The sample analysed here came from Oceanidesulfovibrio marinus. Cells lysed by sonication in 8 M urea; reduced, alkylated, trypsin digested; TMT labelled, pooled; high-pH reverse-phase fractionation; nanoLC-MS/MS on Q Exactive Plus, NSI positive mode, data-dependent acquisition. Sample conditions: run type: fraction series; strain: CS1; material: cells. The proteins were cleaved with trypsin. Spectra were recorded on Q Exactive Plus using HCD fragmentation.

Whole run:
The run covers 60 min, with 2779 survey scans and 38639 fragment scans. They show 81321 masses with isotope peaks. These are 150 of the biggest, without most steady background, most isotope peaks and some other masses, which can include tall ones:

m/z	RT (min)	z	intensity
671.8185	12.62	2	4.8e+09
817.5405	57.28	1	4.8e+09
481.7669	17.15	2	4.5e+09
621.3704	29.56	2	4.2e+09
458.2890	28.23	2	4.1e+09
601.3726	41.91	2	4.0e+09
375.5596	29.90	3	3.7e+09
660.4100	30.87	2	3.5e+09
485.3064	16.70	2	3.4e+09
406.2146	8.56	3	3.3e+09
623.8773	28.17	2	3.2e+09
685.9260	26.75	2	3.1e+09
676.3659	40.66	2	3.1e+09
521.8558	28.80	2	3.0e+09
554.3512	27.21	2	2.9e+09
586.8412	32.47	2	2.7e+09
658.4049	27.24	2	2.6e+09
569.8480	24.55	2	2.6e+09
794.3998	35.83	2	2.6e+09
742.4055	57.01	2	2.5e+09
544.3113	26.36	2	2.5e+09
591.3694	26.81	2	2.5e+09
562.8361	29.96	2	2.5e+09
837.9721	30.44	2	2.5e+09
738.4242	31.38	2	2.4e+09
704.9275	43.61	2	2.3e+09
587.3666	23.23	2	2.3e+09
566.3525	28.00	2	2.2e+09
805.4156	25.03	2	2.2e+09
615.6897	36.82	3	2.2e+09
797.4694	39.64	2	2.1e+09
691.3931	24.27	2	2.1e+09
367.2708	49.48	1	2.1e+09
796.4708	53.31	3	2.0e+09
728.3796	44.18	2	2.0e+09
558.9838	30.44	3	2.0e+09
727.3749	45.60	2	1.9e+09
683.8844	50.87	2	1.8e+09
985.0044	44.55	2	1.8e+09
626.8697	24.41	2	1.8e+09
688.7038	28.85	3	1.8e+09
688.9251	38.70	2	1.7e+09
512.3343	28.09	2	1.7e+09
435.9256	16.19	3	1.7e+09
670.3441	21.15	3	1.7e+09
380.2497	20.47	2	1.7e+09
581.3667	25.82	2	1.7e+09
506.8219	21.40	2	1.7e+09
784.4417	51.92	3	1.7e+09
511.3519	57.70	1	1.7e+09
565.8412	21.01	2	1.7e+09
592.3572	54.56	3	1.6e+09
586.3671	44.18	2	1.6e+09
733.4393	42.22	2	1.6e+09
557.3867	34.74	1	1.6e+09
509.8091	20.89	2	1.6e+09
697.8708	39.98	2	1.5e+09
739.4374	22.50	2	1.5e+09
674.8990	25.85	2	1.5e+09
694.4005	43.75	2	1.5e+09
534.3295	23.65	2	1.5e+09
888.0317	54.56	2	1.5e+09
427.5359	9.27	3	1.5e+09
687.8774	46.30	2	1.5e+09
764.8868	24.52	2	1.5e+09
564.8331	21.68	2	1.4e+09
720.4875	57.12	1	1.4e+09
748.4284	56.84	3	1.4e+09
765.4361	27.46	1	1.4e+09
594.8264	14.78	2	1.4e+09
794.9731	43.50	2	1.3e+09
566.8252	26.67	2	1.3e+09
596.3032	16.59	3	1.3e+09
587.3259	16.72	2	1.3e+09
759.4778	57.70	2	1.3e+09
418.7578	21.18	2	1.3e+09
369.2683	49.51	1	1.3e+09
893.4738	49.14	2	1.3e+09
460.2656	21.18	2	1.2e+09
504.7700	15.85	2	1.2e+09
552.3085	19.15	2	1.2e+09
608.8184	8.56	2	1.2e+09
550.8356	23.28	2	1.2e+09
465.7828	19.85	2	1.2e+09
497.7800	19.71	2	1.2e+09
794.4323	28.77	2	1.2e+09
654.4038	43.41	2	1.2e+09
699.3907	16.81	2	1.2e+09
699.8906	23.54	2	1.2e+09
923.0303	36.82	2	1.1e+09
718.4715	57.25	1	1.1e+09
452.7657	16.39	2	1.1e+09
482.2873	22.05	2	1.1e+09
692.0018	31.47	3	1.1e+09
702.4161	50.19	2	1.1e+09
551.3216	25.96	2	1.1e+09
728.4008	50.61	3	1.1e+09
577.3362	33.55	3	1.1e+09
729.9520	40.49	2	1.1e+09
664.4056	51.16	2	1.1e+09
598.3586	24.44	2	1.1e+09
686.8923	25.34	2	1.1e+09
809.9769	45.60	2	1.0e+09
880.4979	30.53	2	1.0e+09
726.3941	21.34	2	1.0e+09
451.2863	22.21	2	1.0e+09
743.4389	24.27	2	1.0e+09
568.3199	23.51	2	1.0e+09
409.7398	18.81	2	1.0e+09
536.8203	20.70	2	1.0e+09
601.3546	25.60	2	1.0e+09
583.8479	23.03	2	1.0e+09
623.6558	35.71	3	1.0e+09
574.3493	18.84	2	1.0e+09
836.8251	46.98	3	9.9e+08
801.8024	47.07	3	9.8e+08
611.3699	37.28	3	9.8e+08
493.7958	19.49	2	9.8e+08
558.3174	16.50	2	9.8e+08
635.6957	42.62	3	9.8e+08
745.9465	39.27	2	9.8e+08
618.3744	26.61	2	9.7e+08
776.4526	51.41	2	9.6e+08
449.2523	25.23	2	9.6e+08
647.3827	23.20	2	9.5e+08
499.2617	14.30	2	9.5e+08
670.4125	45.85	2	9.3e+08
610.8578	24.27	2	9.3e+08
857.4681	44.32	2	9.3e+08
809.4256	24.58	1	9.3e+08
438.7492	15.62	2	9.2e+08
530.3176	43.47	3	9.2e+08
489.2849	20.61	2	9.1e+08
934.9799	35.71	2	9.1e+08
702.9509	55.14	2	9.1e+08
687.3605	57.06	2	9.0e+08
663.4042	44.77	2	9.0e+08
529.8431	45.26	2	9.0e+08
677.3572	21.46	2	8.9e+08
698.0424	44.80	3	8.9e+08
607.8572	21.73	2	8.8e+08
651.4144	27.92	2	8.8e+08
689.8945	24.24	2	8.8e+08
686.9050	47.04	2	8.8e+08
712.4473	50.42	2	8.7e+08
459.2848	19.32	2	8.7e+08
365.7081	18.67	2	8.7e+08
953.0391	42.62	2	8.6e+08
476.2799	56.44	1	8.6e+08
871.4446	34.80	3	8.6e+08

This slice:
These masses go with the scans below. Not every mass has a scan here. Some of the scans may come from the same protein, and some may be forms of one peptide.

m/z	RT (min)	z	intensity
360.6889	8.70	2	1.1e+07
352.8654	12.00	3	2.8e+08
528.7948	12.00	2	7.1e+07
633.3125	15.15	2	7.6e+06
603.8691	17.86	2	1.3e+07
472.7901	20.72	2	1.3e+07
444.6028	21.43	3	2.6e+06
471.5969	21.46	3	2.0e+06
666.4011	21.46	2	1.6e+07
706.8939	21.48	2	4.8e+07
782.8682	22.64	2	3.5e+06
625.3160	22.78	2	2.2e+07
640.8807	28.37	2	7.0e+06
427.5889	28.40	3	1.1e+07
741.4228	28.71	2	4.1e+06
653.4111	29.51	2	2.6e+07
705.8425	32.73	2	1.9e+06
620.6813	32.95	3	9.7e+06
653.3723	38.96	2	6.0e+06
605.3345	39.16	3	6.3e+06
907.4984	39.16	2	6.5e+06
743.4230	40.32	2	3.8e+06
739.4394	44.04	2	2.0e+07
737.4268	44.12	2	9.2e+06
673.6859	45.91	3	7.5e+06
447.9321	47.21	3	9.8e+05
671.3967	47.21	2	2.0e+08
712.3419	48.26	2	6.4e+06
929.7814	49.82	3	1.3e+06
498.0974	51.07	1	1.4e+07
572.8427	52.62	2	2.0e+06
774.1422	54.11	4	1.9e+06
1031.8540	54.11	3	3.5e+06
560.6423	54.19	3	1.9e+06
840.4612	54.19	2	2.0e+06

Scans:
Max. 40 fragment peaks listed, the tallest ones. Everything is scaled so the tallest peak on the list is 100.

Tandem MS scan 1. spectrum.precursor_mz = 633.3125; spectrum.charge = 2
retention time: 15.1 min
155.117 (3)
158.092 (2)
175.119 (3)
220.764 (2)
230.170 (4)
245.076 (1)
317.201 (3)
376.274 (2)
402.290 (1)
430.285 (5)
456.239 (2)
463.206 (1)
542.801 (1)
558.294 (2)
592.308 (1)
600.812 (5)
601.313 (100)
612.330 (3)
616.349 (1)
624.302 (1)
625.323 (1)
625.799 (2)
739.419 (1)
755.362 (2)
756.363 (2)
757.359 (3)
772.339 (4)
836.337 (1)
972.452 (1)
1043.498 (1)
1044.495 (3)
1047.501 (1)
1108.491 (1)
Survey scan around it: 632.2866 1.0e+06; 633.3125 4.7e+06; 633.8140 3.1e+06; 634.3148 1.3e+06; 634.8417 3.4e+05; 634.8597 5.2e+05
Proposed peptides: {"[+229.1629]-SLPM[+15.9949]EC[+57.0215]AGR": 0.90}
From: Malto-oligosyltrehalose trehalohydrolase (treZ, A0A6P1ZES5)
Matched peaks: y1-NH3 = 158.092 | y1 = 175.119 | cleaved tag = 230.170 | b1 = 317.201 | a2 = 402.290 | b2 = 430.285 | y4 = 463.206 | p-CH4SO++ = 601.313 | p-H2O++ = 624.302 | b5-CH4SO = 739.419 | y7-CH4SO = 772.339 | y7 = 836.337

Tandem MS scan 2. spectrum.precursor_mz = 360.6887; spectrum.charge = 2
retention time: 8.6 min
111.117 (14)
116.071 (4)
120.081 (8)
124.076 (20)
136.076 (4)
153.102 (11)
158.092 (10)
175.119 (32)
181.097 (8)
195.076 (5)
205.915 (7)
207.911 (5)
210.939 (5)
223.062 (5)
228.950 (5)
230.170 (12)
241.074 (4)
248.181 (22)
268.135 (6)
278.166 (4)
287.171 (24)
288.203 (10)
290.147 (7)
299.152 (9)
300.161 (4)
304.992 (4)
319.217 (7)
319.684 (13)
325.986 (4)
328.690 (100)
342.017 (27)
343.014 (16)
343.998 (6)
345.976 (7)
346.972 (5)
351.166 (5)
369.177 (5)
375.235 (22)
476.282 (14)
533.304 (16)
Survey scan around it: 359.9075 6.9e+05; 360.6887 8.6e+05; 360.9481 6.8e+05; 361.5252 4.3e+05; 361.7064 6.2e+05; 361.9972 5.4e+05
Proposed peptides: no reliable match

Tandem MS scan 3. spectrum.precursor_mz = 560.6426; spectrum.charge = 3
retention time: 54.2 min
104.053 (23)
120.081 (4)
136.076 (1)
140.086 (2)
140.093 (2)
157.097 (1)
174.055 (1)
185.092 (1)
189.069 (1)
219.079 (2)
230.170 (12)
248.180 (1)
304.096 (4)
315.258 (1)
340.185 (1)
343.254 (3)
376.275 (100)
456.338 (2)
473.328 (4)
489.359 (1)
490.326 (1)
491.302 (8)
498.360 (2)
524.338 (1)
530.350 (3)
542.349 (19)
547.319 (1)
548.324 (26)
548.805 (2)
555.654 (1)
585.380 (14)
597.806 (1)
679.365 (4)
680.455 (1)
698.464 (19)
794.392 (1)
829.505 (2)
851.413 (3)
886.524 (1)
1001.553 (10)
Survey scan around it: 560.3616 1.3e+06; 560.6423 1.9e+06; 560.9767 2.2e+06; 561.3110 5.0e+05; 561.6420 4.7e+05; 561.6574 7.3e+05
Proposed peptides: {"[+229.1629]-ILELMGDMGDK[+229.1629]": 0.99}
From: Phosphoenolpyruvate synthase (E8L03_12545, A0ABX6NI22)
Matched peaks: imm(M) = 104.053 | MG internal = 189.069 | cleaved tag = 230.170 | MGD internal = 304.096 | a1 = 315.258 | y4++ = 340.185 | b1 = 343.254 | y1 = 376.275 | b2 = 456.338 | y2 = 491.302 | y3 = 548.324 | b3 = 585.380 | y4 = 679.365 | b4-H2O = 680.455 | b4 = 698.464 | y5 = 794.392 | b5 = 829.505 | y6 = 851.413 | b6 = 886.524 | b7 = 1001.553

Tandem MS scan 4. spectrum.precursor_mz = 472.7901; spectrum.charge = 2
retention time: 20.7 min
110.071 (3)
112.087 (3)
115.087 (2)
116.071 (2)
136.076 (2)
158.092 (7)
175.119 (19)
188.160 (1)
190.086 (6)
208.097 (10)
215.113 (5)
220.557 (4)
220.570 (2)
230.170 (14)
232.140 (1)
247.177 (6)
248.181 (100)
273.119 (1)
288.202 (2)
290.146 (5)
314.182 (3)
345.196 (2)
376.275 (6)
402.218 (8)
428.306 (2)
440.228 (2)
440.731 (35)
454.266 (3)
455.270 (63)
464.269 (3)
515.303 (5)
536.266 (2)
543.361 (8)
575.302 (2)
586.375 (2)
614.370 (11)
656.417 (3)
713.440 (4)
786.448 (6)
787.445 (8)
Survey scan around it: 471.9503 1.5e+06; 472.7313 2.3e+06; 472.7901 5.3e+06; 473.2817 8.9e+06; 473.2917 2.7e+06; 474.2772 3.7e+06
Proposed peptides: {"[+229.1629]-GDLVVGR": 0.98}
From: Phosphoenolpyruvate synthase (E8L03_12545, A0ABX6NI22)
Matched peaks: imm(R-NH3) = 112.087 | y1-NH3 = 158.092 | y1 = 175.119 | y2-NH3 = 215.113 | cleaved tag = 230.170 | y2 = 232.140 | y3-NH3 = 314.182 | b2 = 402.218 | b3 = 515.303 | y5 = 543.361 | a4 = 586.375 | b4 = 614.370 | b5 = 713.440

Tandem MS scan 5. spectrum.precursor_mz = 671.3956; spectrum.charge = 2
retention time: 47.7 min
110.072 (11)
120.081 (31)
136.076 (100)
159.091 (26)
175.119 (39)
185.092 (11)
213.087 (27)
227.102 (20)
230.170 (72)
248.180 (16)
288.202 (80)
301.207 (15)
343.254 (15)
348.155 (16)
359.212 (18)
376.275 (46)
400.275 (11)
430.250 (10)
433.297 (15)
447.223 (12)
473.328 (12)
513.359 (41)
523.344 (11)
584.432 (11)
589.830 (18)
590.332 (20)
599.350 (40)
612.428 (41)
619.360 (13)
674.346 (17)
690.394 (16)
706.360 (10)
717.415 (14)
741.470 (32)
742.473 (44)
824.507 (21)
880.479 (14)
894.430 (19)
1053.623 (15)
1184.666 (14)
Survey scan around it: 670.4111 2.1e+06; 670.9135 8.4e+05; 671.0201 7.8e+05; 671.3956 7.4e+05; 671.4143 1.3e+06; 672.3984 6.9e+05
Proposed peptides: {"[+229.1629]-EAFELFK[+229.1629]": 0.90}
From: Phosphate acyltransferase (plsX, A0A6P1ZE44)
Matched peaks: imm(F) = 120.081 | cleaved tag = 230.170 | b1 = 359.212 | y1 = 376.275 | b2 = 430.250 | y2 = 523.344 | b4 = 706.360
Further peaks fit a co-eluting peptide: [+229.1629]-LLGVPDYEGYAEEVAR (3+), giving y1 = 175.119 | b3 = 513.359 | b4 = 612.428 | y6 = 674.346 | b6 = 824.507 | y8 = 894.430

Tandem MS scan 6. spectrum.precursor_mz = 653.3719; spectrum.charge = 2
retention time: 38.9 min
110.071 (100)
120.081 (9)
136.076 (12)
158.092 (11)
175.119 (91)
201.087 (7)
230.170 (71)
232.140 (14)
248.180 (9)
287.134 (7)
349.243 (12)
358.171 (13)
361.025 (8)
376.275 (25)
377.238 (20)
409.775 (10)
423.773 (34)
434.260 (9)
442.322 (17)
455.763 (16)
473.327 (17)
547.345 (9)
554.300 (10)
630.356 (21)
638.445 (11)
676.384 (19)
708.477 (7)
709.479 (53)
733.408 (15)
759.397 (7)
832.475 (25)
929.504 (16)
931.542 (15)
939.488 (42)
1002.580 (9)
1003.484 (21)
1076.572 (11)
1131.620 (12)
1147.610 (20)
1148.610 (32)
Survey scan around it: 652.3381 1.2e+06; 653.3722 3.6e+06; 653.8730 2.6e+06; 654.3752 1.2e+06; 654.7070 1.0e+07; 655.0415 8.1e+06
Proposed peptides: {"[+229.1629]-FGLEGVVAER": 0.99}
From: GAF domain-containing protein (DQK91_03645, A0A6P1ZNC3)
Matched peaks: imm(F) = 120.081 | y1-NH3 = 158.092 | y1 = 175.119 | cleaved tag = 230.170 | y2-NH3 = 287.134 | a1 = 349.243 | y3-NH3 = 358.171 | b1 = 377.238 | b2 = 434.260 | b3 = 547.345 | y6 = 630.356 | b4 = 676.384 | b5 = 733.408 | y7 = 759.397 | b6 = 832.475 | y9 = 929.504 | b7 = 931.542 | b8 = 1002.580 | b9 = 1131.620

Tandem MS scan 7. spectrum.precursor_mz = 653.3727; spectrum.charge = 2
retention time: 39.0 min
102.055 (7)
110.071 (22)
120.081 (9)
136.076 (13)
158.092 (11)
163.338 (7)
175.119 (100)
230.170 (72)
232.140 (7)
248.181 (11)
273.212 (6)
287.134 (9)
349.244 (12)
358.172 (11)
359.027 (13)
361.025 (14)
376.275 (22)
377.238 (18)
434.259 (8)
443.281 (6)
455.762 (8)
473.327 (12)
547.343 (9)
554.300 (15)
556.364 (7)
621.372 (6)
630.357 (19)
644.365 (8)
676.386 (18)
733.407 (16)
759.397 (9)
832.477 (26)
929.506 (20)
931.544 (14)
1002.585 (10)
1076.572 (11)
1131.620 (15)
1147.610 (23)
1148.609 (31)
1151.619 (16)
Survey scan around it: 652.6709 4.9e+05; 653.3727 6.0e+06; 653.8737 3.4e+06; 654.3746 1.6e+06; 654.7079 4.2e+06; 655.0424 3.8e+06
The same precursor as scan 6 and at about the same time. The peaks in common include that scan's b6, b7, b8, b9, y1, y6, y7 and y9.
Proposed peptides: {"[+229.1629]-FGLEGVVAER": 0.99}
From: GAF domain-containing protein (DQK91_03645, A0A6P1ZNC3)
Matched peaks: imm(E) = 102.055 | imm(F) = 120.081 | y1-NH3 = 158.092 | y1 = 175.119 | cleaved tag = 230.170 | y2-NH3 = 287.134 | a1 = 349.244 | y3-NH3 = 358.172 | b1 = 377.238 | b2 = 434.259 | b3 = 547.343 | y6 = 630.357 | p-H2O++ = 644.365 | b4 = 676.386 | b5 = 733.407 | y7 = 759.397 | b6 = 832.477 | y9 = 929.506 | b7 = 931.544 | b8 = 1002.585 | b9 = 1131.620

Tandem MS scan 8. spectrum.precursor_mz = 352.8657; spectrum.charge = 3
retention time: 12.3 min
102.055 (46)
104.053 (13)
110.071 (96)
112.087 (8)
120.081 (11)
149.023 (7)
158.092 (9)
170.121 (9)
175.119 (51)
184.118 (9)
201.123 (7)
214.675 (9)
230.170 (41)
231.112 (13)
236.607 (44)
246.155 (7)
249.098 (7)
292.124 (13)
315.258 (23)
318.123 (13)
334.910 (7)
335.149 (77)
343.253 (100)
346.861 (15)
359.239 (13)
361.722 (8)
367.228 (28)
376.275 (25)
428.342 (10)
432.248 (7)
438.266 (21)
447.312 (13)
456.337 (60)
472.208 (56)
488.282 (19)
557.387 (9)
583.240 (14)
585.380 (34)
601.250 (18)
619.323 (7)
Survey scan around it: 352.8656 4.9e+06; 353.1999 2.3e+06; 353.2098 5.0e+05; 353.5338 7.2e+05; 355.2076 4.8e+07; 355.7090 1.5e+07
Proposed peptides: {"[+229.1629]-HAMELAR": 0.99}
From: histidine kinase (DQK91_21135, A0A6P1ZBE5)
Matched peaks: imm(E) = 102.055 | imm(M) = 104.053 | imm(H) = 110.071 | imm(R-NH3) = 112.087 | y1-NH3 = 158.092 | y1 = 175.119 | b1++ = 184.118 | cleaved tag = 230.170 | y2 = 246.155 | p-H2O+++ = 346.861 | y3 = 359.239 | b1 = 367.228 | b2 = 438.266 | y4 = 488.282 | y5 = 619.323

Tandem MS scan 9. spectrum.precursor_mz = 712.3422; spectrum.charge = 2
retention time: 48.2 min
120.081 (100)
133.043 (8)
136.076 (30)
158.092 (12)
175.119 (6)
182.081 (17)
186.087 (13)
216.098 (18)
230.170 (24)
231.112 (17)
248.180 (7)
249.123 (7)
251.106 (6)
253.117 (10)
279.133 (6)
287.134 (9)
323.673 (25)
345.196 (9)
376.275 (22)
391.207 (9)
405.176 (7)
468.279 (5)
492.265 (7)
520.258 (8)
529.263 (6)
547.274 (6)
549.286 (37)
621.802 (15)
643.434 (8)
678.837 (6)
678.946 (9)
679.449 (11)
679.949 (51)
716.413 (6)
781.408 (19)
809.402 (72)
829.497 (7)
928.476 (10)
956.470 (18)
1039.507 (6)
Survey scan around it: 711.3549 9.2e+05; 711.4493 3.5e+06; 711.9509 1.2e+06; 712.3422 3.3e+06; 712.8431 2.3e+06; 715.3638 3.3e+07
Proposed peptides: {"[+229.1629]-DFGPYFTNAY": 0.99}
From: Malto-oligosyltrehalose trehalohydrolase (treZ, A0A6P1ZES5)
Matched peaks: imm(F) = 120.081 | imm(Y) = 136.076 | NA-CO internal = 158.092 | y1 = 182.081 | NA internal = 186.087 | TN internal = 216.098 | cleaved tag = 230.170 | FT-H2O internal = 231.112 | FT internal = 249.123 | y2 = 253.117 | TNA internal = 287.134 | b1 = 345.196 | b2 = 492.265 | b3 = 549.286 | a5 = 781.408 | b5 = 809.402 | a6 = 928.476 | b6 = 956.470 | b7-H2O = 1039.507

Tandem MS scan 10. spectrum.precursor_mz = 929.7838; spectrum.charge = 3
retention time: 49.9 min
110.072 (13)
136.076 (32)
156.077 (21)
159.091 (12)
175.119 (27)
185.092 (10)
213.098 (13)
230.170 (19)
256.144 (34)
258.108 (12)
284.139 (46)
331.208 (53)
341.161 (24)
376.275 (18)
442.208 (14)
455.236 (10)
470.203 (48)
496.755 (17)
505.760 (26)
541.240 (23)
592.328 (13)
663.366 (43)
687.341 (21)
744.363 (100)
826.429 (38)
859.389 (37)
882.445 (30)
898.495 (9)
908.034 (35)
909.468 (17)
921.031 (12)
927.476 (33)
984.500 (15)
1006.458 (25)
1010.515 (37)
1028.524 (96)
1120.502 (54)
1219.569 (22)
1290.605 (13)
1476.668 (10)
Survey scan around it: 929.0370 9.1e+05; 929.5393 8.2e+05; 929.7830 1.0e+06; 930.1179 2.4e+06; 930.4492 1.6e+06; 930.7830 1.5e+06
Proposed peptides: {"[+229.1629]-FTNAYTTPWGEAVNFDGPGSDGVR": 0.99}
From: Malto-oligosyltrehalose trehalohydrolase (treZ, A0A6P1ZES5)
Matched peaks: imm(Y) = 136.076 | imm(W) = 159.091 | y1 = 175.119 | cleaved tag = 230.170 | PW-CO internal = 256.144 | GEA internal = 258.108 | PW internal = 284.139 | y3 = 331.208 | PWG internal = 341.161 | TPWG internal = 442.208 | PWGE internal = 470.203 | PWGEA internal = 541.240 | b3 = 592.328 | b4 = 663.366 | y7 = 687.341 | y8 = 744.363 | b5 = 826.429 | y9 = 859.389 | b6-H2O = 909.468 | b6 = 927.476 | y10 = 1006.458 | b7-H2O = 1010.515 | b7 = 1028.524 | y11 = 1120.502 | y12 = 1219.569 | y13 = 1290.605 | y15 = 1476.668

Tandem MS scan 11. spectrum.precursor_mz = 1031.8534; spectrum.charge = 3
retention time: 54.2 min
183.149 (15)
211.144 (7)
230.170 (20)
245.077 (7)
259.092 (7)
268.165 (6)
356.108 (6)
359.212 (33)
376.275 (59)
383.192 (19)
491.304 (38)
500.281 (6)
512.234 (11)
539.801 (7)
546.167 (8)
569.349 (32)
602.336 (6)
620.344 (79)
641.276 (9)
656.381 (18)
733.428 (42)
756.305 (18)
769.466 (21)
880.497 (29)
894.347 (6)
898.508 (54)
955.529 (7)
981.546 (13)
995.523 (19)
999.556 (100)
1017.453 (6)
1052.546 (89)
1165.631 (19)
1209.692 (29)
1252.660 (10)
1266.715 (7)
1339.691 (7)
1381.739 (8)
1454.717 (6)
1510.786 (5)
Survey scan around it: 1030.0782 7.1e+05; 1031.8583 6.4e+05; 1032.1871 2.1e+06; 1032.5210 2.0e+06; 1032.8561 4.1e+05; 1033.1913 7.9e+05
Proposed peptides: {"[+229.1629]-EPISLETPIGDEEDSSLGDFIEDK[+229.1629]": 0.99}
From: RNA polymerase sigma factor SigA (sigA, A0A6P1ZME2)
Matched peaks: PI-CO internal = 183.149 | PI internal = 211.144 | cleaved tag = 230.170 | DE internal = 245.077 | EE internal = 259.092 | PIG internal = 268.165 | b1 = 359.212 | y1 = 376.275 | PIGD internal = 383.192 | y2 = 491.304 | PIGDE internal = 512.234 | b3 = 569.349 | y3-H2O = 602.336 | y3 = 620.344 | PIGDEE internal = 641.276 | b4 = 656.381 | y4 = 733.428 | b5 = 769.466 | y5 = 880.497 | b6 = 898.508 | b7-H2O = 981.546 | y6 = 995.523 | b7 = 999.556 | y7 = 1052.546 | y8 = 1165.631 | b9 = 1209.692 | y9 = 1252.660 | b10 = 1266.715 | y10 = 1339.691 | b11 = 1381.739 | y11 = 1454.717 | b12 = 1510.786

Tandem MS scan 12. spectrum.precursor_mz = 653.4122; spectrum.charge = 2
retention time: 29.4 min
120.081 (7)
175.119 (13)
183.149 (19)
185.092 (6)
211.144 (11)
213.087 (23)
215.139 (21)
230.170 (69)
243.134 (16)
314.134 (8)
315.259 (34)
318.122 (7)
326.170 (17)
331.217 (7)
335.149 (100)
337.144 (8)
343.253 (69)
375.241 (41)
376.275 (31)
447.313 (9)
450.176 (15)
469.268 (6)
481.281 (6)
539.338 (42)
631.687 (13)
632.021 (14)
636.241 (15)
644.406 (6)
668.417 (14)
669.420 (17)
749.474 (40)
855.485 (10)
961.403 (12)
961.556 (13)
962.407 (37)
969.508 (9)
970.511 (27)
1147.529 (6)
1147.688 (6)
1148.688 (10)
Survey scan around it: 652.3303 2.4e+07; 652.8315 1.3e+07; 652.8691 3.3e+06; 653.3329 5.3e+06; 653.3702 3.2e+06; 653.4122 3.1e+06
Proposed peptides: {"[+229.1629]-TAGISSLAK[+229.1629]": 0.90}
From: DUF2325 domain-containing protein (E8L03_12655, A0ABX6NGH6)
Matched peaks: cleaved tag = 230.170 | b1 = 331.217 | y1 = 376.275 | y2 = 447.313 | p-H2O++ = 644.406
Further peaks fit a co-eluting peptide: [+229.1629]-LPLDADDC[+57.0215]R (2+), giving y1 = 175.119 | y2 = 335.149 | y3 = 450.176 | y5 = 636.241 | b4 = 668.417 | y8 = 961.403 | b7 = 969.508

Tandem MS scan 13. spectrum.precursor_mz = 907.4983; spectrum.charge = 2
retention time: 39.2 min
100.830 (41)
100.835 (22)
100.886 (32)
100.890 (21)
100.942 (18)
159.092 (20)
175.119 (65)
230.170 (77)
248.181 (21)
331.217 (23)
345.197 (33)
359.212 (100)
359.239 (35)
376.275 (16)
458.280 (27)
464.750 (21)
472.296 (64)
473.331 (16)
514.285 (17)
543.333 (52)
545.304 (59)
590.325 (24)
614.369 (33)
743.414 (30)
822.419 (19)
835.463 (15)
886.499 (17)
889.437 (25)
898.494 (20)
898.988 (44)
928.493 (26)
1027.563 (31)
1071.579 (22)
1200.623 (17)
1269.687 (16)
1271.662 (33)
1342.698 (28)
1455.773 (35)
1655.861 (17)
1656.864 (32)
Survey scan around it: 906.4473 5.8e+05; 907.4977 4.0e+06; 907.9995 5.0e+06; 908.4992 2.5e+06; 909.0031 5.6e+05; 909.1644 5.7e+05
Proposed peptides: {"[+229.1629]-ELAAENAVLEGEIAR": 0.99}
From: DUF2325 domain-containing protein (E8L03_12655, A0ABX6NGH6)
Matched peaks: y1 = 175.119 | cleaved tag = 230.170 | a1 = 331.217 | b1 = 359.212 | y3 = 359.239 | b2 = 472.296 | b3 = 543.333 | y5 = 545.304 | b4 = 614.369 | b5 = 743.414 | y8 = 886.499 | p-H2O++ = 898.494 | p-NH3++ = 898.988 | b7 = 928.493 | b8 = 1027.563 | y10 = 1071.579 | y11 = 1200.623 | b10 = 1269.687 | y12 = 1271.662 | y13 = 1342.698

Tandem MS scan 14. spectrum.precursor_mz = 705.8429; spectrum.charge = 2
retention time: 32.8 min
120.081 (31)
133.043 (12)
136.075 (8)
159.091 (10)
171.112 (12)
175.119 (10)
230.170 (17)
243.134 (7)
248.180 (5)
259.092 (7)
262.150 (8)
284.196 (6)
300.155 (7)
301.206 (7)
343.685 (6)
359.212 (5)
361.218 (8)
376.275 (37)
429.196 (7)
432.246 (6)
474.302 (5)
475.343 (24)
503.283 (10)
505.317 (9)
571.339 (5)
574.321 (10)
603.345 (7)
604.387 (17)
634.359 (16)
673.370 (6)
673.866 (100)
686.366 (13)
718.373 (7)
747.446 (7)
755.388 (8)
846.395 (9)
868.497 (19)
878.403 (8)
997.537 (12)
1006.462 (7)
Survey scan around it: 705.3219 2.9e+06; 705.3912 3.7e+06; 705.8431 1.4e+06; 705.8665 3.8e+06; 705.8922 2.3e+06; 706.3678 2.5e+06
Proposed peptides: no confident match
A peptide near this m/z would explain some peaks: [+229.1629]-LNNDC[+57.0215]FDGAC[+57.0215]DEIVSR (3+), giving y1 = 175.119 | y2 = 262.150 | y3 = 361.218 | y4 = 474.302 | b3 = 571.339 | y5 = 603.345 | b4 = 686.366 | y6 = 718.373 | b5 = 846.395 | y7 = 878.403 | y9 = 1006.462

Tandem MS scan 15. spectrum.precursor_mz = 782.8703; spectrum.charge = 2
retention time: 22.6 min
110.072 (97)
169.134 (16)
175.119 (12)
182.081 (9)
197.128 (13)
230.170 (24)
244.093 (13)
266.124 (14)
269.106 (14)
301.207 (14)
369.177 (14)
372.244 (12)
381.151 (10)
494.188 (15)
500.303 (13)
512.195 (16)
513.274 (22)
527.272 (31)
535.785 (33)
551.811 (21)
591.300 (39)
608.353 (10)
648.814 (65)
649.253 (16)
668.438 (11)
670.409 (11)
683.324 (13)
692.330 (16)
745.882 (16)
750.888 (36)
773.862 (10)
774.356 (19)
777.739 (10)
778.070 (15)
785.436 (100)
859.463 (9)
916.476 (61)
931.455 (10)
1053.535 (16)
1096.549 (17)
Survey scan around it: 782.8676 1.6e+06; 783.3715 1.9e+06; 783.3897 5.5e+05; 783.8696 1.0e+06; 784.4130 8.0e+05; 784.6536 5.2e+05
Proposed peptides: {"[+229.1629]-AAQGLDMHQDSY": 0.99}
From: Alanine racemase (alr, A0ABX6NIQ9)
Matched peaks: imm(H) = 110.072 | y1 = 182.081 | cleaved tag = 230.170 | QD internal = 244.093 | HQ internal = 266.124 | MH internal = 269.106 | b1 = 301.207 | b2 = 372.244 | HQD internal = 381.151 | y4-H2O = 494.188 | b3 = 500.303 | y4 = 512.195 | b8++ = 527.272 | b9++ = 591.300 | b10++ = 648.814 | y5 = 649.253 | b5 = 670.409 | b11-H2O++ = 683.324 | b11++ = 692.330 | p-H2O++ = 773.862 | p-NH3++ = 774.356 | b6 = 785.436 | b7 = 916.476 | b8 = 1053.535

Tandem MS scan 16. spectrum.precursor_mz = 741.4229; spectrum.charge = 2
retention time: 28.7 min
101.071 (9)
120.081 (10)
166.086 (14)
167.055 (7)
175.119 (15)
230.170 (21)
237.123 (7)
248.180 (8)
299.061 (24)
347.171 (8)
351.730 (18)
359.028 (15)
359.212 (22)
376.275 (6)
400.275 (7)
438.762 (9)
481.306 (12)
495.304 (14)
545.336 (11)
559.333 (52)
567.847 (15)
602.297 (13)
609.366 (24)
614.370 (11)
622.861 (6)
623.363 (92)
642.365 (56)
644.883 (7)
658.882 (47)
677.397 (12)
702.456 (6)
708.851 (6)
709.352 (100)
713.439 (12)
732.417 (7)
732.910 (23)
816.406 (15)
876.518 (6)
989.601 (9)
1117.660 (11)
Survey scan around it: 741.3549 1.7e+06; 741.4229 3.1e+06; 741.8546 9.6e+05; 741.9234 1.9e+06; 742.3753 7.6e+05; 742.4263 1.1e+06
Proposed peptides: {"[+229.1629]-K[+229.1629]DSSIQQAF": 0.99}
From: Phosphate acyltransferase (plsX, A0A6P1ZE44)
Matched peaks: imm(Q) = 101.071 | imm(F) = 120.081 | y1 = 166.086 | cleaved tag = 230.170 | y2 = 237.123 | y3-H2O = 347.171 | b4++ = 438.762 | b5++ = 495.304 | b6++ = 559.333 | b7++ = 623.363 | b8++ = 658.882 | b2 = 702.456 | p-H2O++ = 732.417 | p-NH3++ = 732.910 | b4 = 876.518 | b5 = 989.601 | b6 = 1117.660

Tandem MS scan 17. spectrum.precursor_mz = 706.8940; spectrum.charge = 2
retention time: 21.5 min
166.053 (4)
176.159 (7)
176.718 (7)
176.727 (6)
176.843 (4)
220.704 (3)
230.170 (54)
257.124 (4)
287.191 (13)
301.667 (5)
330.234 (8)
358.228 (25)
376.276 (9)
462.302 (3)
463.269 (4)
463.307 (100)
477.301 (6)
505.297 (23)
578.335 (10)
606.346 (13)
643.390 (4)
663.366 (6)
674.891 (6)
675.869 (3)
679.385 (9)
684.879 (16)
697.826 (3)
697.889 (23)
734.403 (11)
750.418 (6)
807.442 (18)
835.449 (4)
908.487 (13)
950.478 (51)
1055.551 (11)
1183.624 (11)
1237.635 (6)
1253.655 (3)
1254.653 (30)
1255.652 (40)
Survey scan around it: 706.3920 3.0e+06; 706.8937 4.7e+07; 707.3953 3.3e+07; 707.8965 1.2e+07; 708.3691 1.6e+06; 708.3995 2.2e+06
Proposed peptides: {"[+229.1629]-GAFTGATDSK[+229.1629]": 0.99}
From: GAF domain-containing protein (DQK91_03645, A0A6P1ZNC3)
Matched peaks: cleaved tag = 230.170 | b1 = 287.191 | a2 = 330.234 | b2 = 358.228 | y1 = 376.276 | y2 = 463.307 | a3 = 477.301 | b3 = 505.297 | y3 = 578.335 | b4 = 606.346 | b5 = 663.366 | y4 = 679.385 | p-H2O++ = 697.889 | b6 = 734.403 | y5 = 750.418 | y6 = 807.442 | b7 = 835.449 | y7 = 908.487 | b8 = 950.478 | y8 = 1055.551

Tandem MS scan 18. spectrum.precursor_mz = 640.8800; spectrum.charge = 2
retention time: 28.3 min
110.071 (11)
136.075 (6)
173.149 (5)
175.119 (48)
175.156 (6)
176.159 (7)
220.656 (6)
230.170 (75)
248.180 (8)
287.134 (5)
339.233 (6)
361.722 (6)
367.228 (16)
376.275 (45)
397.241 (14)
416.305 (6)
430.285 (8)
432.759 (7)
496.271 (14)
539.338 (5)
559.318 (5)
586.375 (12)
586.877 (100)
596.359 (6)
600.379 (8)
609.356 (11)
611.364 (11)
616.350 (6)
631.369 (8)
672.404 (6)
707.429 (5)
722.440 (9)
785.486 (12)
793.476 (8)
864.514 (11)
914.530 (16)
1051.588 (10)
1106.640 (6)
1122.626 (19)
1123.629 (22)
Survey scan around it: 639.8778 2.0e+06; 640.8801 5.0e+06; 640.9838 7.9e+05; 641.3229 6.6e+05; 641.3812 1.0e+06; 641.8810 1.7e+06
Proposed peptides: {"[+229.1629]-HEIIAALER": 0.99}
From: GAF domain-containing protein (DQK91_03645, A0A6P1ZNC3)
Matched peaks: imm(H) = 110.071 | y1 = 175.119 | cleaved tag = 230.170 | y2-NH3 = 287.134 | a1 = 339.233 | b4++ = 361.722 | b1 = 367.228 | b5++ = 397.241 | b6++ = 432.759 | b2 = 496.271 | y5 = 559.318 | b3 = 609.356 | y6 = 672.404 | b4 = 722.440 | y7 = 785.486 | b5 = 793.476 | b6 = 864.514 | y8 = 914.530 | b8 = 1106.640

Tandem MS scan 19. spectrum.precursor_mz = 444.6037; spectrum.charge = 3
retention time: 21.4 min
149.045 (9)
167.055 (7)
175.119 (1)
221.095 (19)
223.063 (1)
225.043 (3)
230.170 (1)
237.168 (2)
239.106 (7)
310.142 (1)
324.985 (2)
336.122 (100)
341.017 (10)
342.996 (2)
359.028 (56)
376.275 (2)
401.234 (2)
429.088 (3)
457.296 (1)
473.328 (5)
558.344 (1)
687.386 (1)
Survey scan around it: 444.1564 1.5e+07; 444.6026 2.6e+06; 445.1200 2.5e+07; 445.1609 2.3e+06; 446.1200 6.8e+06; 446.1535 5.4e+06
Proposed peptides: {"[+229.1629]-NLTETAPK[+229.1629]": 0.90}
From: DUF2325 domain-containing protein (E8L03_12655, A0ABX6NGH6)
Matched peaks: cleaved tag = 230.170 | y2++ = 237.168 | y1 = 376.275 | b2 = 457.296 | y2 = 473.328 | b3 = 558.344 | b4 = 687.386

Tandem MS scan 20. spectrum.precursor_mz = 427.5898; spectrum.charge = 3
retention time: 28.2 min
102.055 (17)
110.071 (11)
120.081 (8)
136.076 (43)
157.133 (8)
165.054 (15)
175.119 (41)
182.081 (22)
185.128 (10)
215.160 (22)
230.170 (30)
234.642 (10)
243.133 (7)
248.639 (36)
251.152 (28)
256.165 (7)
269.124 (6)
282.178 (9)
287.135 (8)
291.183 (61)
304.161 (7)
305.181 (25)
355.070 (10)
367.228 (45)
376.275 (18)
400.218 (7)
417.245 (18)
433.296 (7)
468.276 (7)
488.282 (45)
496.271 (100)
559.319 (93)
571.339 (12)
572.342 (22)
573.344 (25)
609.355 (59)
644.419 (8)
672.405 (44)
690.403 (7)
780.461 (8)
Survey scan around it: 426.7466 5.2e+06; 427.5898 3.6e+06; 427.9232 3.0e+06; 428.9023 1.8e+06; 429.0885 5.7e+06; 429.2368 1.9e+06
The same neutral mass as scan 18, in a different charge state and at about the same time. Shared peaks include that scan's b1, b2, b3, y1, y5 and y6.
Proposed peptides: {"[+229.1629]-HEIIAALER": 0.99}
From: GAF domain-containing protein (DQK91_03645, A0A6P1ZNC3)
Matched peaks: imm(E) = 102.055 | imm(H) = 110.071 | IA-CO internal = 157.133 | y1 = 175.119 | IA internal = 185.128 | cleaved tag = 230.170 | EI internal = 243.133 | b2++ = 248.639 | IAA internal = 256.165 | y2-NH3 = 287.135 | y2 = 304.161 | b3++ = 305.181 | b1 = 367.228 | y3-NH3 = 400.218 | y3 = 417.245 | a2 = 468.276 | y4 = 488.282 | b2 = 496.271 | y5 = 559.319 | b3 = 609.355 | y6 = 672.405

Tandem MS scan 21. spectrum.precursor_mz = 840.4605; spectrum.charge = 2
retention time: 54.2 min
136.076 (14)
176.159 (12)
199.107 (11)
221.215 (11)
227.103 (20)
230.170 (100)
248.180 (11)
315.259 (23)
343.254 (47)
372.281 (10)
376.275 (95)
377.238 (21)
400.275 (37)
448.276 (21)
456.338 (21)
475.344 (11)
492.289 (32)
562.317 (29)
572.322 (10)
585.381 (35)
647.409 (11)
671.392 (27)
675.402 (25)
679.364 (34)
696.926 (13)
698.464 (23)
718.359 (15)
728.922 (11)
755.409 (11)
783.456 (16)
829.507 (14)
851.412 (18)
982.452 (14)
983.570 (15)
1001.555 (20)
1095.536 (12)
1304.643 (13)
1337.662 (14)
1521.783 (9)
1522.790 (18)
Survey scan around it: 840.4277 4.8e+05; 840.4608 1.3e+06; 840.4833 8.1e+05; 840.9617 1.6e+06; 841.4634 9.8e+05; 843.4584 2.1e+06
The same neutral mass as scan 3, at another charge and at about the same time. The peaks in common include that scan's b2, b3, b4, b5, b7, y1, y4 and y6.
Proposed peptides: {"[+229.1629]-ILELMGDMGDK[+229.1629]": 0.99}
From: Phosphoenolpyruvate synthase (E8L03_12545, A0ABX6NI22)
Matched peaks: cleaved tag = 230.170 | a1 = 315.259 | b1 = 343.254 | y1 = 376.275 | b2 = 456.338 | b3 = 585.381 | y4 = 679.364 | b4 = 698.464 | b5 = 829.507 | y6 = 851.412 | y7 = 982.452 | b7 = 1001.555 | y8 = 1095.536 | b10 = 1304.643 | y10 = 1337.662

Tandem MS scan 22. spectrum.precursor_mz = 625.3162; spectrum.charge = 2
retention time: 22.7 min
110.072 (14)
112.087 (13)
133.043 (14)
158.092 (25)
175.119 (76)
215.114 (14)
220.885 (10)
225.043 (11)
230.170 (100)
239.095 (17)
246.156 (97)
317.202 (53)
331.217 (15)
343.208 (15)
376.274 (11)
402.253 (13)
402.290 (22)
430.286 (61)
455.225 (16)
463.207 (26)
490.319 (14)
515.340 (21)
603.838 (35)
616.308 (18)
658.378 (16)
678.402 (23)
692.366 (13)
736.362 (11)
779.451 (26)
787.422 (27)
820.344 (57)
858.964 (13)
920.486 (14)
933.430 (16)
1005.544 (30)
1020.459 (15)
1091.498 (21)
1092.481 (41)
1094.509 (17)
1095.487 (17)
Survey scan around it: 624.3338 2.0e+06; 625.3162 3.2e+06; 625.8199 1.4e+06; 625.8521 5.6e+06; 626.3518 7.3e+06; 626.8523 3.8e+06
Against scan 1, this peptide measures about 15.99 Da lighter. Shared peaks include scan 1's b1, b2, y1 and y4. Shifted by that mass: scan 1's y7 to 820.344.
Proposed peptides: {"[+229.1629]-SLPMEC[+57.0215]AGR": 0.99}
From: Malto-oligosyltrehalose trehalohydrolase (treZ, A0A6P1ZES5)
Matched peaks: imm(R-NH3) = 112.087 | imm(C(cam)) = 133.043 | y1-NH3 = 158.092 | y1 = 175.119 | y2-NH3 = 215.114 | cleaved tag = 230.170 | b1 = 317.202 | a2 = 402.290 | b2 = 430.286 | y4 = 463.207 | p-H2O++ = 616.308 | b4 = 658.378 | b5 = 787.422 | y7 = 820.344 | y8 = 933.430

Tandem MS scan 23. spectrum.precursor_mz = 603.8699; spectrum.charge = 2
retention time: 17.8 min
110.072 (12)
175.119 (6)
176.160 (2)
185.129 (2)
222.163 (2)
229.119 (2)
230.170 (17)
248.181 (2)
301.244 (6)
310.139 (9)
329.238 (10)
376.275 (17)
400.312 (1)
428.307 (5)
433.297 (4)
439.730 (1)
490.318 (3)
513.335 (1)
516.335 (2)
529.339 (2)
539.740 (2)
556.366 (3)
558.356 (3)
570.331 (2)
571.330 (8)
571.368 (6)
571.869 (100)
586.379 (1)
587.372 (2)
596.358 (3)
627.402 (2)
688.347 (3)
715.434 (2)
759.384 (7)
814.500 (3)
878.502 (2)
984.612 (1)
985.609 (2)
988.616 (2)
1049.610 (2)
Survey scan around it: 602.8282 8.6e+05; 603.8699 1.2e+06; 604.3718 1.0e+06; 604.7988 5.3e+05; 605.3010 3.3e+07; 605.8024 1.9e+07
Proposed peptides: {"[+229.1629]-VVQAM[+15.9949]GK[+229.1629]": 0.99}
From: Hydrogenase expression/formation protein HypE (hypE, A0ABX6NI24)
Matched peaks: cleaved tag = 230.170 | a1 = 301.244 | b1 = 329.238 | y1 = 376.275 | a2 = 400.312 | b2 = 428.307 | y2 = 433.297 | y3-CH4SO = 516.335 | b3 = 556.366 | p-CH4SO++ = 571.869 | y4-CH4SO = 587.372 | b4 = 627.402 | y5-CH4SO = 715.434 | y6-CH4SO = 814.500 | y6 = 878.502

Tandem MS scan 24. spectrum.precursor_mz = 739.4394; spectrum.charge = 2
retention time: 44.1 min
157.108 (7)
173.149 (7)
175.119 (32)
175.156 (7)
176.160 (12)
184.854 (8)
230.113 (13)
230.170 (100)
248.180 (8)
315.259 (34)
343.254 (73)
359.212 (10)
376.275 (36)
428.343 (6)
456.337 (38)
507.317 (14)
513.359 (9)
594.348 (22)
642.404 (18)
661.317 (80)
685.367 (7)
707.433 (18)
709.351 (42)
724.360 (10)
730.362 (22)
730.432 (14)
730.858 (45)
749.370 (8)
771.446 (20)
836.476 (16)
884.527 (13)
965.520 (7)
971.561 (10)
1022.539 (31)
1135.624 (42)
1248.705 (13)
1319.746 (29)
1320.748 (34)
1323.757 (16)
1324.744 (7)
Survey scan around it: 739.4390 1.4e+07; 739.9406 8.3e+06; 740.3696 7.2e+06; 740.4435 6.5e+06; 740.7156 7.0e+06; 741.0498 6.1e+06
Proposed peptides: {"[+229.1629]-ILGEELSMK[+229.1629]": 0.99}
From: GAF domain-containing protein (DQK91_03645, A0A6P1ZNC3)
Matched peaks: cleaved tag = 230.170 | a1 = 315.259 | b1 = 343.254 | y1 = 376.275 | a2 = 428.343 | b2 = 456.337 | y2 = 507.317 | b3 = 513.359 | y3 = 594.348 | b4 = 642.404 | y4 = 707.433 | p-H2O++ = 730.432 | b5 = 771.446 | y5 = 836.476 | b6 = 884.527 | y6 = 965.520 | b7 = 971.561 | y7 = 1022.539 | y8 = 1135.624

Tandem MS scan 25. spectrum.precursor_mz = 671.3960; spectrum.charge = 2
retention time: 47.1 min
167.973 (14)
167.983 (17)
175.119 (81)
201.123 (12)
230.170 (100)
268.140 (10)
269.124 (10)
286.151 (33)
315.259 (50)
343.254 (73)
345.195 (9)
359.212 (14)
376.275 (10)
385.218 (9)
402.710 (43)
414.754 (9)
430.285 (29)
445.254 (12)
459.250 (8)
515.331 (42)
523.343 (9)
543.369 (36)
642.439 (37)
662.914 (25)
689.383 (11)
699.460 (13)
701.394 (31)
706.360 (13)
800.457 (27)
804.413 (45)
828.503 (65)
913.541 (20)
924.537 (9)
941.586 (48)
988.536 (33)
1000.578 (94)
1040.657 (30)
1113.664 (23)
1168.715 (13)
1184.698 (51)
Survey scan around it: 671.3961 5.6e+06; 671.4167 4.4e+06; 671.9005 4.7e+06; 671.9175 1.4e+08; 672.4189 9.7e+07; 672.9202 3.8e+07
Same precursor as scan 5. Shared peaks include that scan's b1, b4, y1 and y2.
Proposed peptides: {"[+229.1629]-EAFELFK[+229.1629]": 0.90}
From: Phosphate acyltransferase (plsX, A0A6P1ZE44)
Matched peaks: cleaved tag = 230.170 | b1 = 359.212 | y1 = 376.275 | y2 = 523.343 | b4 = 706.360

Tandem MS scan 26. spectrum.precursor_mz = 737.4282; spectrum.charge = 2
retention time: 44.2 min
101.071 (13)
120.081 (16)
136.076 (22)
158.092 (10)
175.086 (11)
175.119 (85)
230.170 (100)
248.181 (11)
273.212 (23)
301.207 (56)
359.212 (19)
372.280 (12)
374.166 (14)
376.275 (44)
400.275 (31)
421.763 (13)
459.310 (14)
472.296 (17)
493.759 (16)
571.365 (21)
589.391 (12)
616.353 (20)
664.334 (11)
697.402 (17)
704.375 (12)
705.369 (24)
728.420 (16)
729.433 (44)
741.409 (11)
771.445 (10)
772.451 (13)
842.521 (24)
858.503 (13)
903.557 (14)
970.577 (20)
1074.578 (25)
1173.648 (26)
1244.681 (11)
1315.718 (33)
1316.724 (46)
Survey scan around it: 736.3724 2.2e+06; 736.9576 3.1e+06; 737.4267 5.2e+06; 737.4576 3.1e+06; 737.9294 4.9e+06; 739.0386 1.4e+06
Proposed peptides: {"[+229.1629]-AVSELIQLSER": 0.99}
From: Phosphoenolpyruvate synthase (E8L03_12545, A0ABX6NI22)
Matched peaks: imm(Q) = 101.071 | y1-NH3 = 158.092 | y1 = 175.119 | cleaved tag = 230.170 | a1 = 273.212 | b1 = 301.207 | a2 = 372.280 | y3-NH3 = 374.166 | b2 = 400.275 | a3 = 459.310 | b4 = 616.353 | p-H2O++ = 728.420 | b5 = 729.433 | b6 = 842.521 | y7 = 858.503 | b7 = 970.577 | y9 = 1074.578 | y10 = 1173.648

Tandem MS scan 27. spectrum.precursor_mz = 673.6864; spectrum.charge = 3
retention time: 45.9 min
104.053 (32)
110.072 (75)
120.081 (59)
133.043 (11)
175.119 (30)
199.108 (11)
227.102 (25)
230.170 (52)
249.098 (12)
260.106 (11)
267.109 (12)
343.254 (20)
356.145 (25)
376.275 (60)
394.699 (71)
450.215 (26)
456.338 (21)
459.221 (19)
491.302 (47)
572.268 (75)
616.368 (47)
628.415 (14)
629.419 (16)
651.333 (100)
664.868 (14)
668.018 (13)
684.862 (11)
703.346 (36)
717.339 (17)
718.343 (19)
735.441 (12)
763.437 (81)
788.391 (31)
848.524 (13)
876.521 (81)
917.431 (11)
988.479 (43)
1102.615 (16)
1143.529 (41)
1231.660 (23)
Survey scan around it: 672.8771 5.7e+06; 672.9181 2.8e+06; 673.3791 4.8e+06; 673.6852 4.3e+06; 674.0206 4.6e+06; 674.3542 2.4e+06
Proposed peptides: {"[+229.1629]-LLC[+57.0215]FLPEEHC[+57.0215]DK[+229.1629]": 0.99}
From: Hydrogenase expression/formation protein HypE (hypE, A0ABX6NI24)
Matched peaks: imm(H) = 110.072 | imm(F) = 120.081 | imm(C(cam)) = 133.043 | PE-CO internal = 199.108 | PE internal = 227.102 | cleaved tag = 230.170 | EH-H2O internal = 249.098 | EH internal = 267.109 | b1 = 343.254 | PEE internal = 356.145 | y1 = 376.275 | y4++ = 394.699 | y5-H2O++ = 450.215 | b2 = 456.338 | y5++ = 459.221 | y2 = 491.302 | y7++ = 572.268 | b3 = 616.368 | y3 = 651.333 | b9++ = 684.862 | a4 = 735.441 | b4 = 763.437 | y4 = 788.391 | a5 = 848.524 | b5 = 876.521 | y5 = 917.431 | b7 = 1102.615 | y7 = 1143.529 | b8 = 1231.660

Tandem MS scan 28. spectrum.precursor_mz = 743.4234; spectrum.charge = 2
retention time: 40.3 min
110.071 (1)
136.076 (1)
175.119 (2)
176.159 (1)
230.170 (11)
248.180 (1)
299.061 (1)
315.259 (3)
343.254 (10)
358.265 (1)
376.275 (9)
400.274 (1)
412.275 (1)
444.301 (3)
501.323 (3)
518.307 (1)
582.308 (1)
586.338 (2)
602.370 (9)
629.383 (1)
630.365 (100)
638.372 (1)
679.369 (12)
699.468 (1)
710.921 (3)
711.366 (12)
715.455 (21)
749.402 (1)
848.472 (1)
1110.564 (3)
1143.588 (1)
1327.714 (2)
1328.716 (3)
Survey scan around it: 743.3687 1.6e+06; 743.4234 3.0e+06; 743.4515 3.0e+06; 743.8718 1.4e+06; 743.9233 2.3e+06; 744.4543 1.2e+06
Proposed peptides: {"[+229.1629]-LGGEYVFDK[+229.1629]": 0.90}
From: Phosphoenolpyruvate synthase (E8L03_12545, A0ABX6NI22)
Matched peaks: imm(Y) = 136.076 | cleaved tag = 230.170 | a1 = 315.259 | b1 = 343.254 | y1-H2O = 358.265 | y1 = 376.275 | b2 = 400.274 | b4 = 586.338 | y3 = 638.372 | b5 = 749.402 | b6 = 848.472 | b8 = 1110.564 | y8 = 1143.588

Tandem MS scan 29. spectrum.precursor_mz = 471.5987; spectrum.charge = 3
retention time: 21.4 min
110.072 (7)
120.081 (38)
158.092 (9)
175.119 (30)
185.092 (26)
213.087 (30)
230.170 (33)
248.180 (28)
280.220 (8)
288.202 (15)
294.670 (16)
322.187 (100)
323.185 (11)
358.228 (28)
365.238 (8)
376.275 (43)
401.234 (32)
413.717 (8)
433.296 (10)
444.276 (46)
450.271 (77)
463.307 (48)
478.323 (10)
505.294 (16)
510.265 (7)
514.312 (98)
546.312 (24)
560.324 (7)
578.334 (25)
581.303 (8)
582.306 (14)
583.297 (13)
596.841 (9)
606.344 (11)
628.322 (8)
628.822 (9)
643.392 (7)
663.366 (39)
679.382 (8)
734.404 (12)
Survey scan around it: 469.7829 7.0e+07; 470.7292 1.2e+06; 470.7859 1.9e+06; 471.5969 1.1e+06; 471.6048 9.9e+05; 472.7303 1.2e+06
The same neutral mass as scan 17, in a different charge state and at about the same time. Recurring here: that scan's b3, b4, b5, b6, y1, y2, y3 and y4.
Proposed peptides: {"[+229.1629]-GAFTGATDSK[+229.1629]": 0.99}
From: GAF domain-containing protein (DQK91_03645, A0A6P1ZNC3)
Matched peaks: imm(F) = 120.081 | cleaved tag = 230.170 | b2 = 358.228 | y1 = 376.275 | y2 = 463.307 | b3 = 505.294 | y3-H2O = 560.324 | y3 = 578.334 | b4 = 606.344 | b5 = 663.366 | y4 = 679.382 | b6 = 734.404

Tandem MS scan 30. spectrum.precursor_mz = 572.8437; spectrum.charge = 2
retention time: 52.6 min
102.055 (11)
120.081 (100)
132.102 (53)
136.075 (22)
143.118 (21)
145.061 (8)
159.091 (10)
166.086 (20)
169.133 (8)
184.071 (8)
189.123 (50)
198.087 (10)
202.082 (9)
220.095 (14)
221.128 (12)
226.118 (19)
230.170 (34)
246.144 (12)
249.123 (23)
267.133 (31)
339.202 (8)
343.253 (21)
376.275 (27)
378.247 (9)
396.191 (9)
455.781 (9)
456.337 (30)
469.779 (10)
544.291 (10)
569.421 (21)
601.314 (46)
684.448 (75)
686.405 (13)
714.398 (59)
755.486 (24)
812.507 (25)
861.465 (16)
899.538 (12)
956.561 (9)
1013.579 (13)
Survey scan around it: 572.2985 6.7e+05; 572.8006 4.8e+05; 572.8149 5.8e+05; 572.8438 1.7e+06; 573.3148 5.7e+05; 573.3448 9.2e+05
Proposed peptides: {"[+229.1629]-LLLDAGSGGL": 0.99}
From: Hydrogenase expression/formation protein HypE (hypE, A0ABX6NI24)
Matched peaks: y1 = 132.102 | GSG-H2O internal = 184.071 | y2 = 189.123 | GSG internal = 202.082 | cleaved tag = 230.170 | y3 = 246.144 | b1 = 343.253 | b2 = 456.337 | b3 = 569.421 | b4 = 684.448 | b5 = 755.486 | b6 = 812.507 | b7 = 899.538 | b8 = 956.561 | b9 = 1013.579

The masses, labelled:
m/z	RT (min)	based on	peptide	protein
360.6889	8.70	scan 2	unknown	-
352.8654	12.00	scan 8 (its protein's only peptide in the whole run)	[+229.1629]-HAMELAR	histidine kinase (A0A6P1ZBE5) (rests on one peptide)
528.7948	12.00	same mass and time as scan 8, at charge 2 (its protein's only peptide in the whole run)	[+229.1629]-HAMELAR	histidine kinase (A0A6P1ZBE5) (rests on one peptide)
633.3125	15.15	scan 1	[+229.1629]-SLPM[+15.9949]EC[+57.0215]AGR	treZ
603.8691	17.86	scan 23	[+229.1629]-VVQAM[+15.9949]GK[+229.1629]	hypE
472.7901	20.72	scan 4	[+229.1629]-GDLVVGR	Phosphoenolpyruvate synthase (A0ABX6NI22)
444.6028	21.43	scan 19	[+229.1629]-NLTETAPK[+229.1629]	DUF2325 domain-containing protein (A0ABX6NGH6)
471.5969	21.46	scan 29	[+229.1629]-GAFTGATDSK[+229.1629]	GAF domain-containing protein (A0A6P1ZNC3)
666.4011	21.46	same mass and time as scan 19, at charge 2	[+229.1629]-NLTETAPK[+229.1629]	DUF2325 domain-containing protein (A0ABX6NGH6)
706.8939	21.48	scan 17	[+229.1629]-GAFTGATDSK[+229.1629]	GAF domain-containing protein (A0A6P1ZNC3)
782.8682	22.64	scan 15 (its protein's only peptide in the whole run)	[+229.1629]-AAQGLDMHQDSY	alr (rests on one peptide)
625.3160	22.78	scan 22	[+229.1629]-SLPMEC[+57.0215]AGR	treZ
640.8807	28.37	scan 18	[+229.1629]-HEIIAALER	GAF domain-containing protein (A0A6P1ZNC3)
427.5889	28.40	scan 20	[+229.1629]-HEIIAALER	GAF domain-containing protein (A0A6P1ZNC3)
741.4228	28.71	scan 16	[+229.1629]-K[+229.1629]DSSIQQAF	plsX
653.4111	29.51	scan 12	[+229.1629]-TAGISSLAK[+229.1629]	DUF2325 domain-containing protein (A0ABX6NGH6)
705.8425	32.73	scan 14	unknown	-
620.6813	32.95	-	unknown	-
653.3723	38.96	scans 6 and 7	[+229.1629]-FGLEGVVAER	GAF domain-containing protein (A0A6P1ZNC3)
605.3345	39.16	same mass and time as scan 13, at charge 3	[+229.1629]-ELAAENAVLEGEIAR	DUF2325 domain-containing protein (A0ABX6NGH6)
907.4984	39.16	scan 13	[+229.1629]-ELAAENAVLEGEIAR	DUF2325 domain-containing protein (A0ABX6NGH6)
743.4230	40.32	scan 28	[+229.1629]-LGGEYVFDK[+229.1629]	Phosphoenolpyruvate synthase (A0ABX6NI22)
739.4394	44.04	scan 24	[+229.1629]-ILGEELSMK[+229.1629]	GAF domain-containing protein (A0A6P1ZNC3)
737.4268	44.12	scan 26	[+229.1629]-AVSELIQLSER	Phosphoenolpyruvate synthase (A0ABX6NI22)
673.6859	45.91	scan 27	[+229.1629]-LLC[+57.0215]FLPEEHC[+57.0215]DK[+229.1629]	hypE
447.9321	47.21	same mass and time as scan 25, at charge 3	[+229.1629]-EAFELFK[+229.1629]	plsX
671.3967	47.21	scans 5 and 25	[+229.1629]-EAFELFK[+229.1629]	plsX
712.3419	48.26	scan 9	[+229.1629]-DFGPYFTNAY	treZ
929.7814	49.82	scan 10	[+229.1629]-FTNAYTTPWGEAVNFDGPGSDGVR	treZ
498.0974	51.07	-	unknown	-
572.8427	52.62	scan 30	[+229.1629]-LLLDAGSGGL	hypE
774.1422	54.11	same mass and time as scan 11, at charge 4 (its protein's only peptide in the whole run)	[+229.1629]-EPISLETPIGDEEDSSLGDFIEDK[+229.1629]	sigA (rests on one peptide)
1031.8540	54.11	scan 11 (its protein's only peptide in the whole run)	[+229.1629]-EPISLETPIGDEEDSSLGDFIEDK[+229.1629]	sigA (rests on one peptide)
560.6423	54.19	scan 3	[+229.1629]-ILELMGDMGDK[+229.1629]	Phosphoenolpyruvate synthase (A0ABX6NI22)
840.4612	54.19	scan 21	[+229.1629]-ILELMGDMGDK[+229.1629]	Phosphoenolpyruvate synthase (A0ABX6NI22)

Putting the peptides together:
- Scans 1, 9, 10 and 22: 3 peptides of Malto-oligosyltrehalose trehalohydrolase (treZ, A0A6P1ZES5). These scans cover residues 39-47 and 216-244 of its 604 residues.
- Scans 3, 4, 21, 26 and 28: 4 peptides of Phosphoenolpyruvate synthase (E8L03_12545, A0ABX6NI22). These scans cover residues 38-57, 624-634 and 794-800 of its 868 residues.
- Scans 5, 16 and 25: 2 peptides of Phosphate acyltransferase (plsX, A0A6P1ZE44). These scans cover residues 100-108 and 214-220 of its 364 residues.
- Scans 6, 7, 17, 18, 20, 24 and 29: 4 peptides of GAF domain-containing protein (DQK91_03645, A0A6P1ZNC3). These scans cover residues 36-44, 273-282, 465-473 and 499-508 of its 511 residues.
- Scans 12, 13 and 19: 3 peptides of DUF2325 domain-containing protein (E8L03_12655, A0ABX6NGH6). These scans cover residues 8-15, 265-279 and 387-395 of its 423 residues.
- Scans 23, 27 and 30: 3 peptides of Hydrogenase expression/formation protein HypE (hypE, A0ABX6NI24). These scans cover residues 4-13, 109-115 and 273-284 of its 342 residues.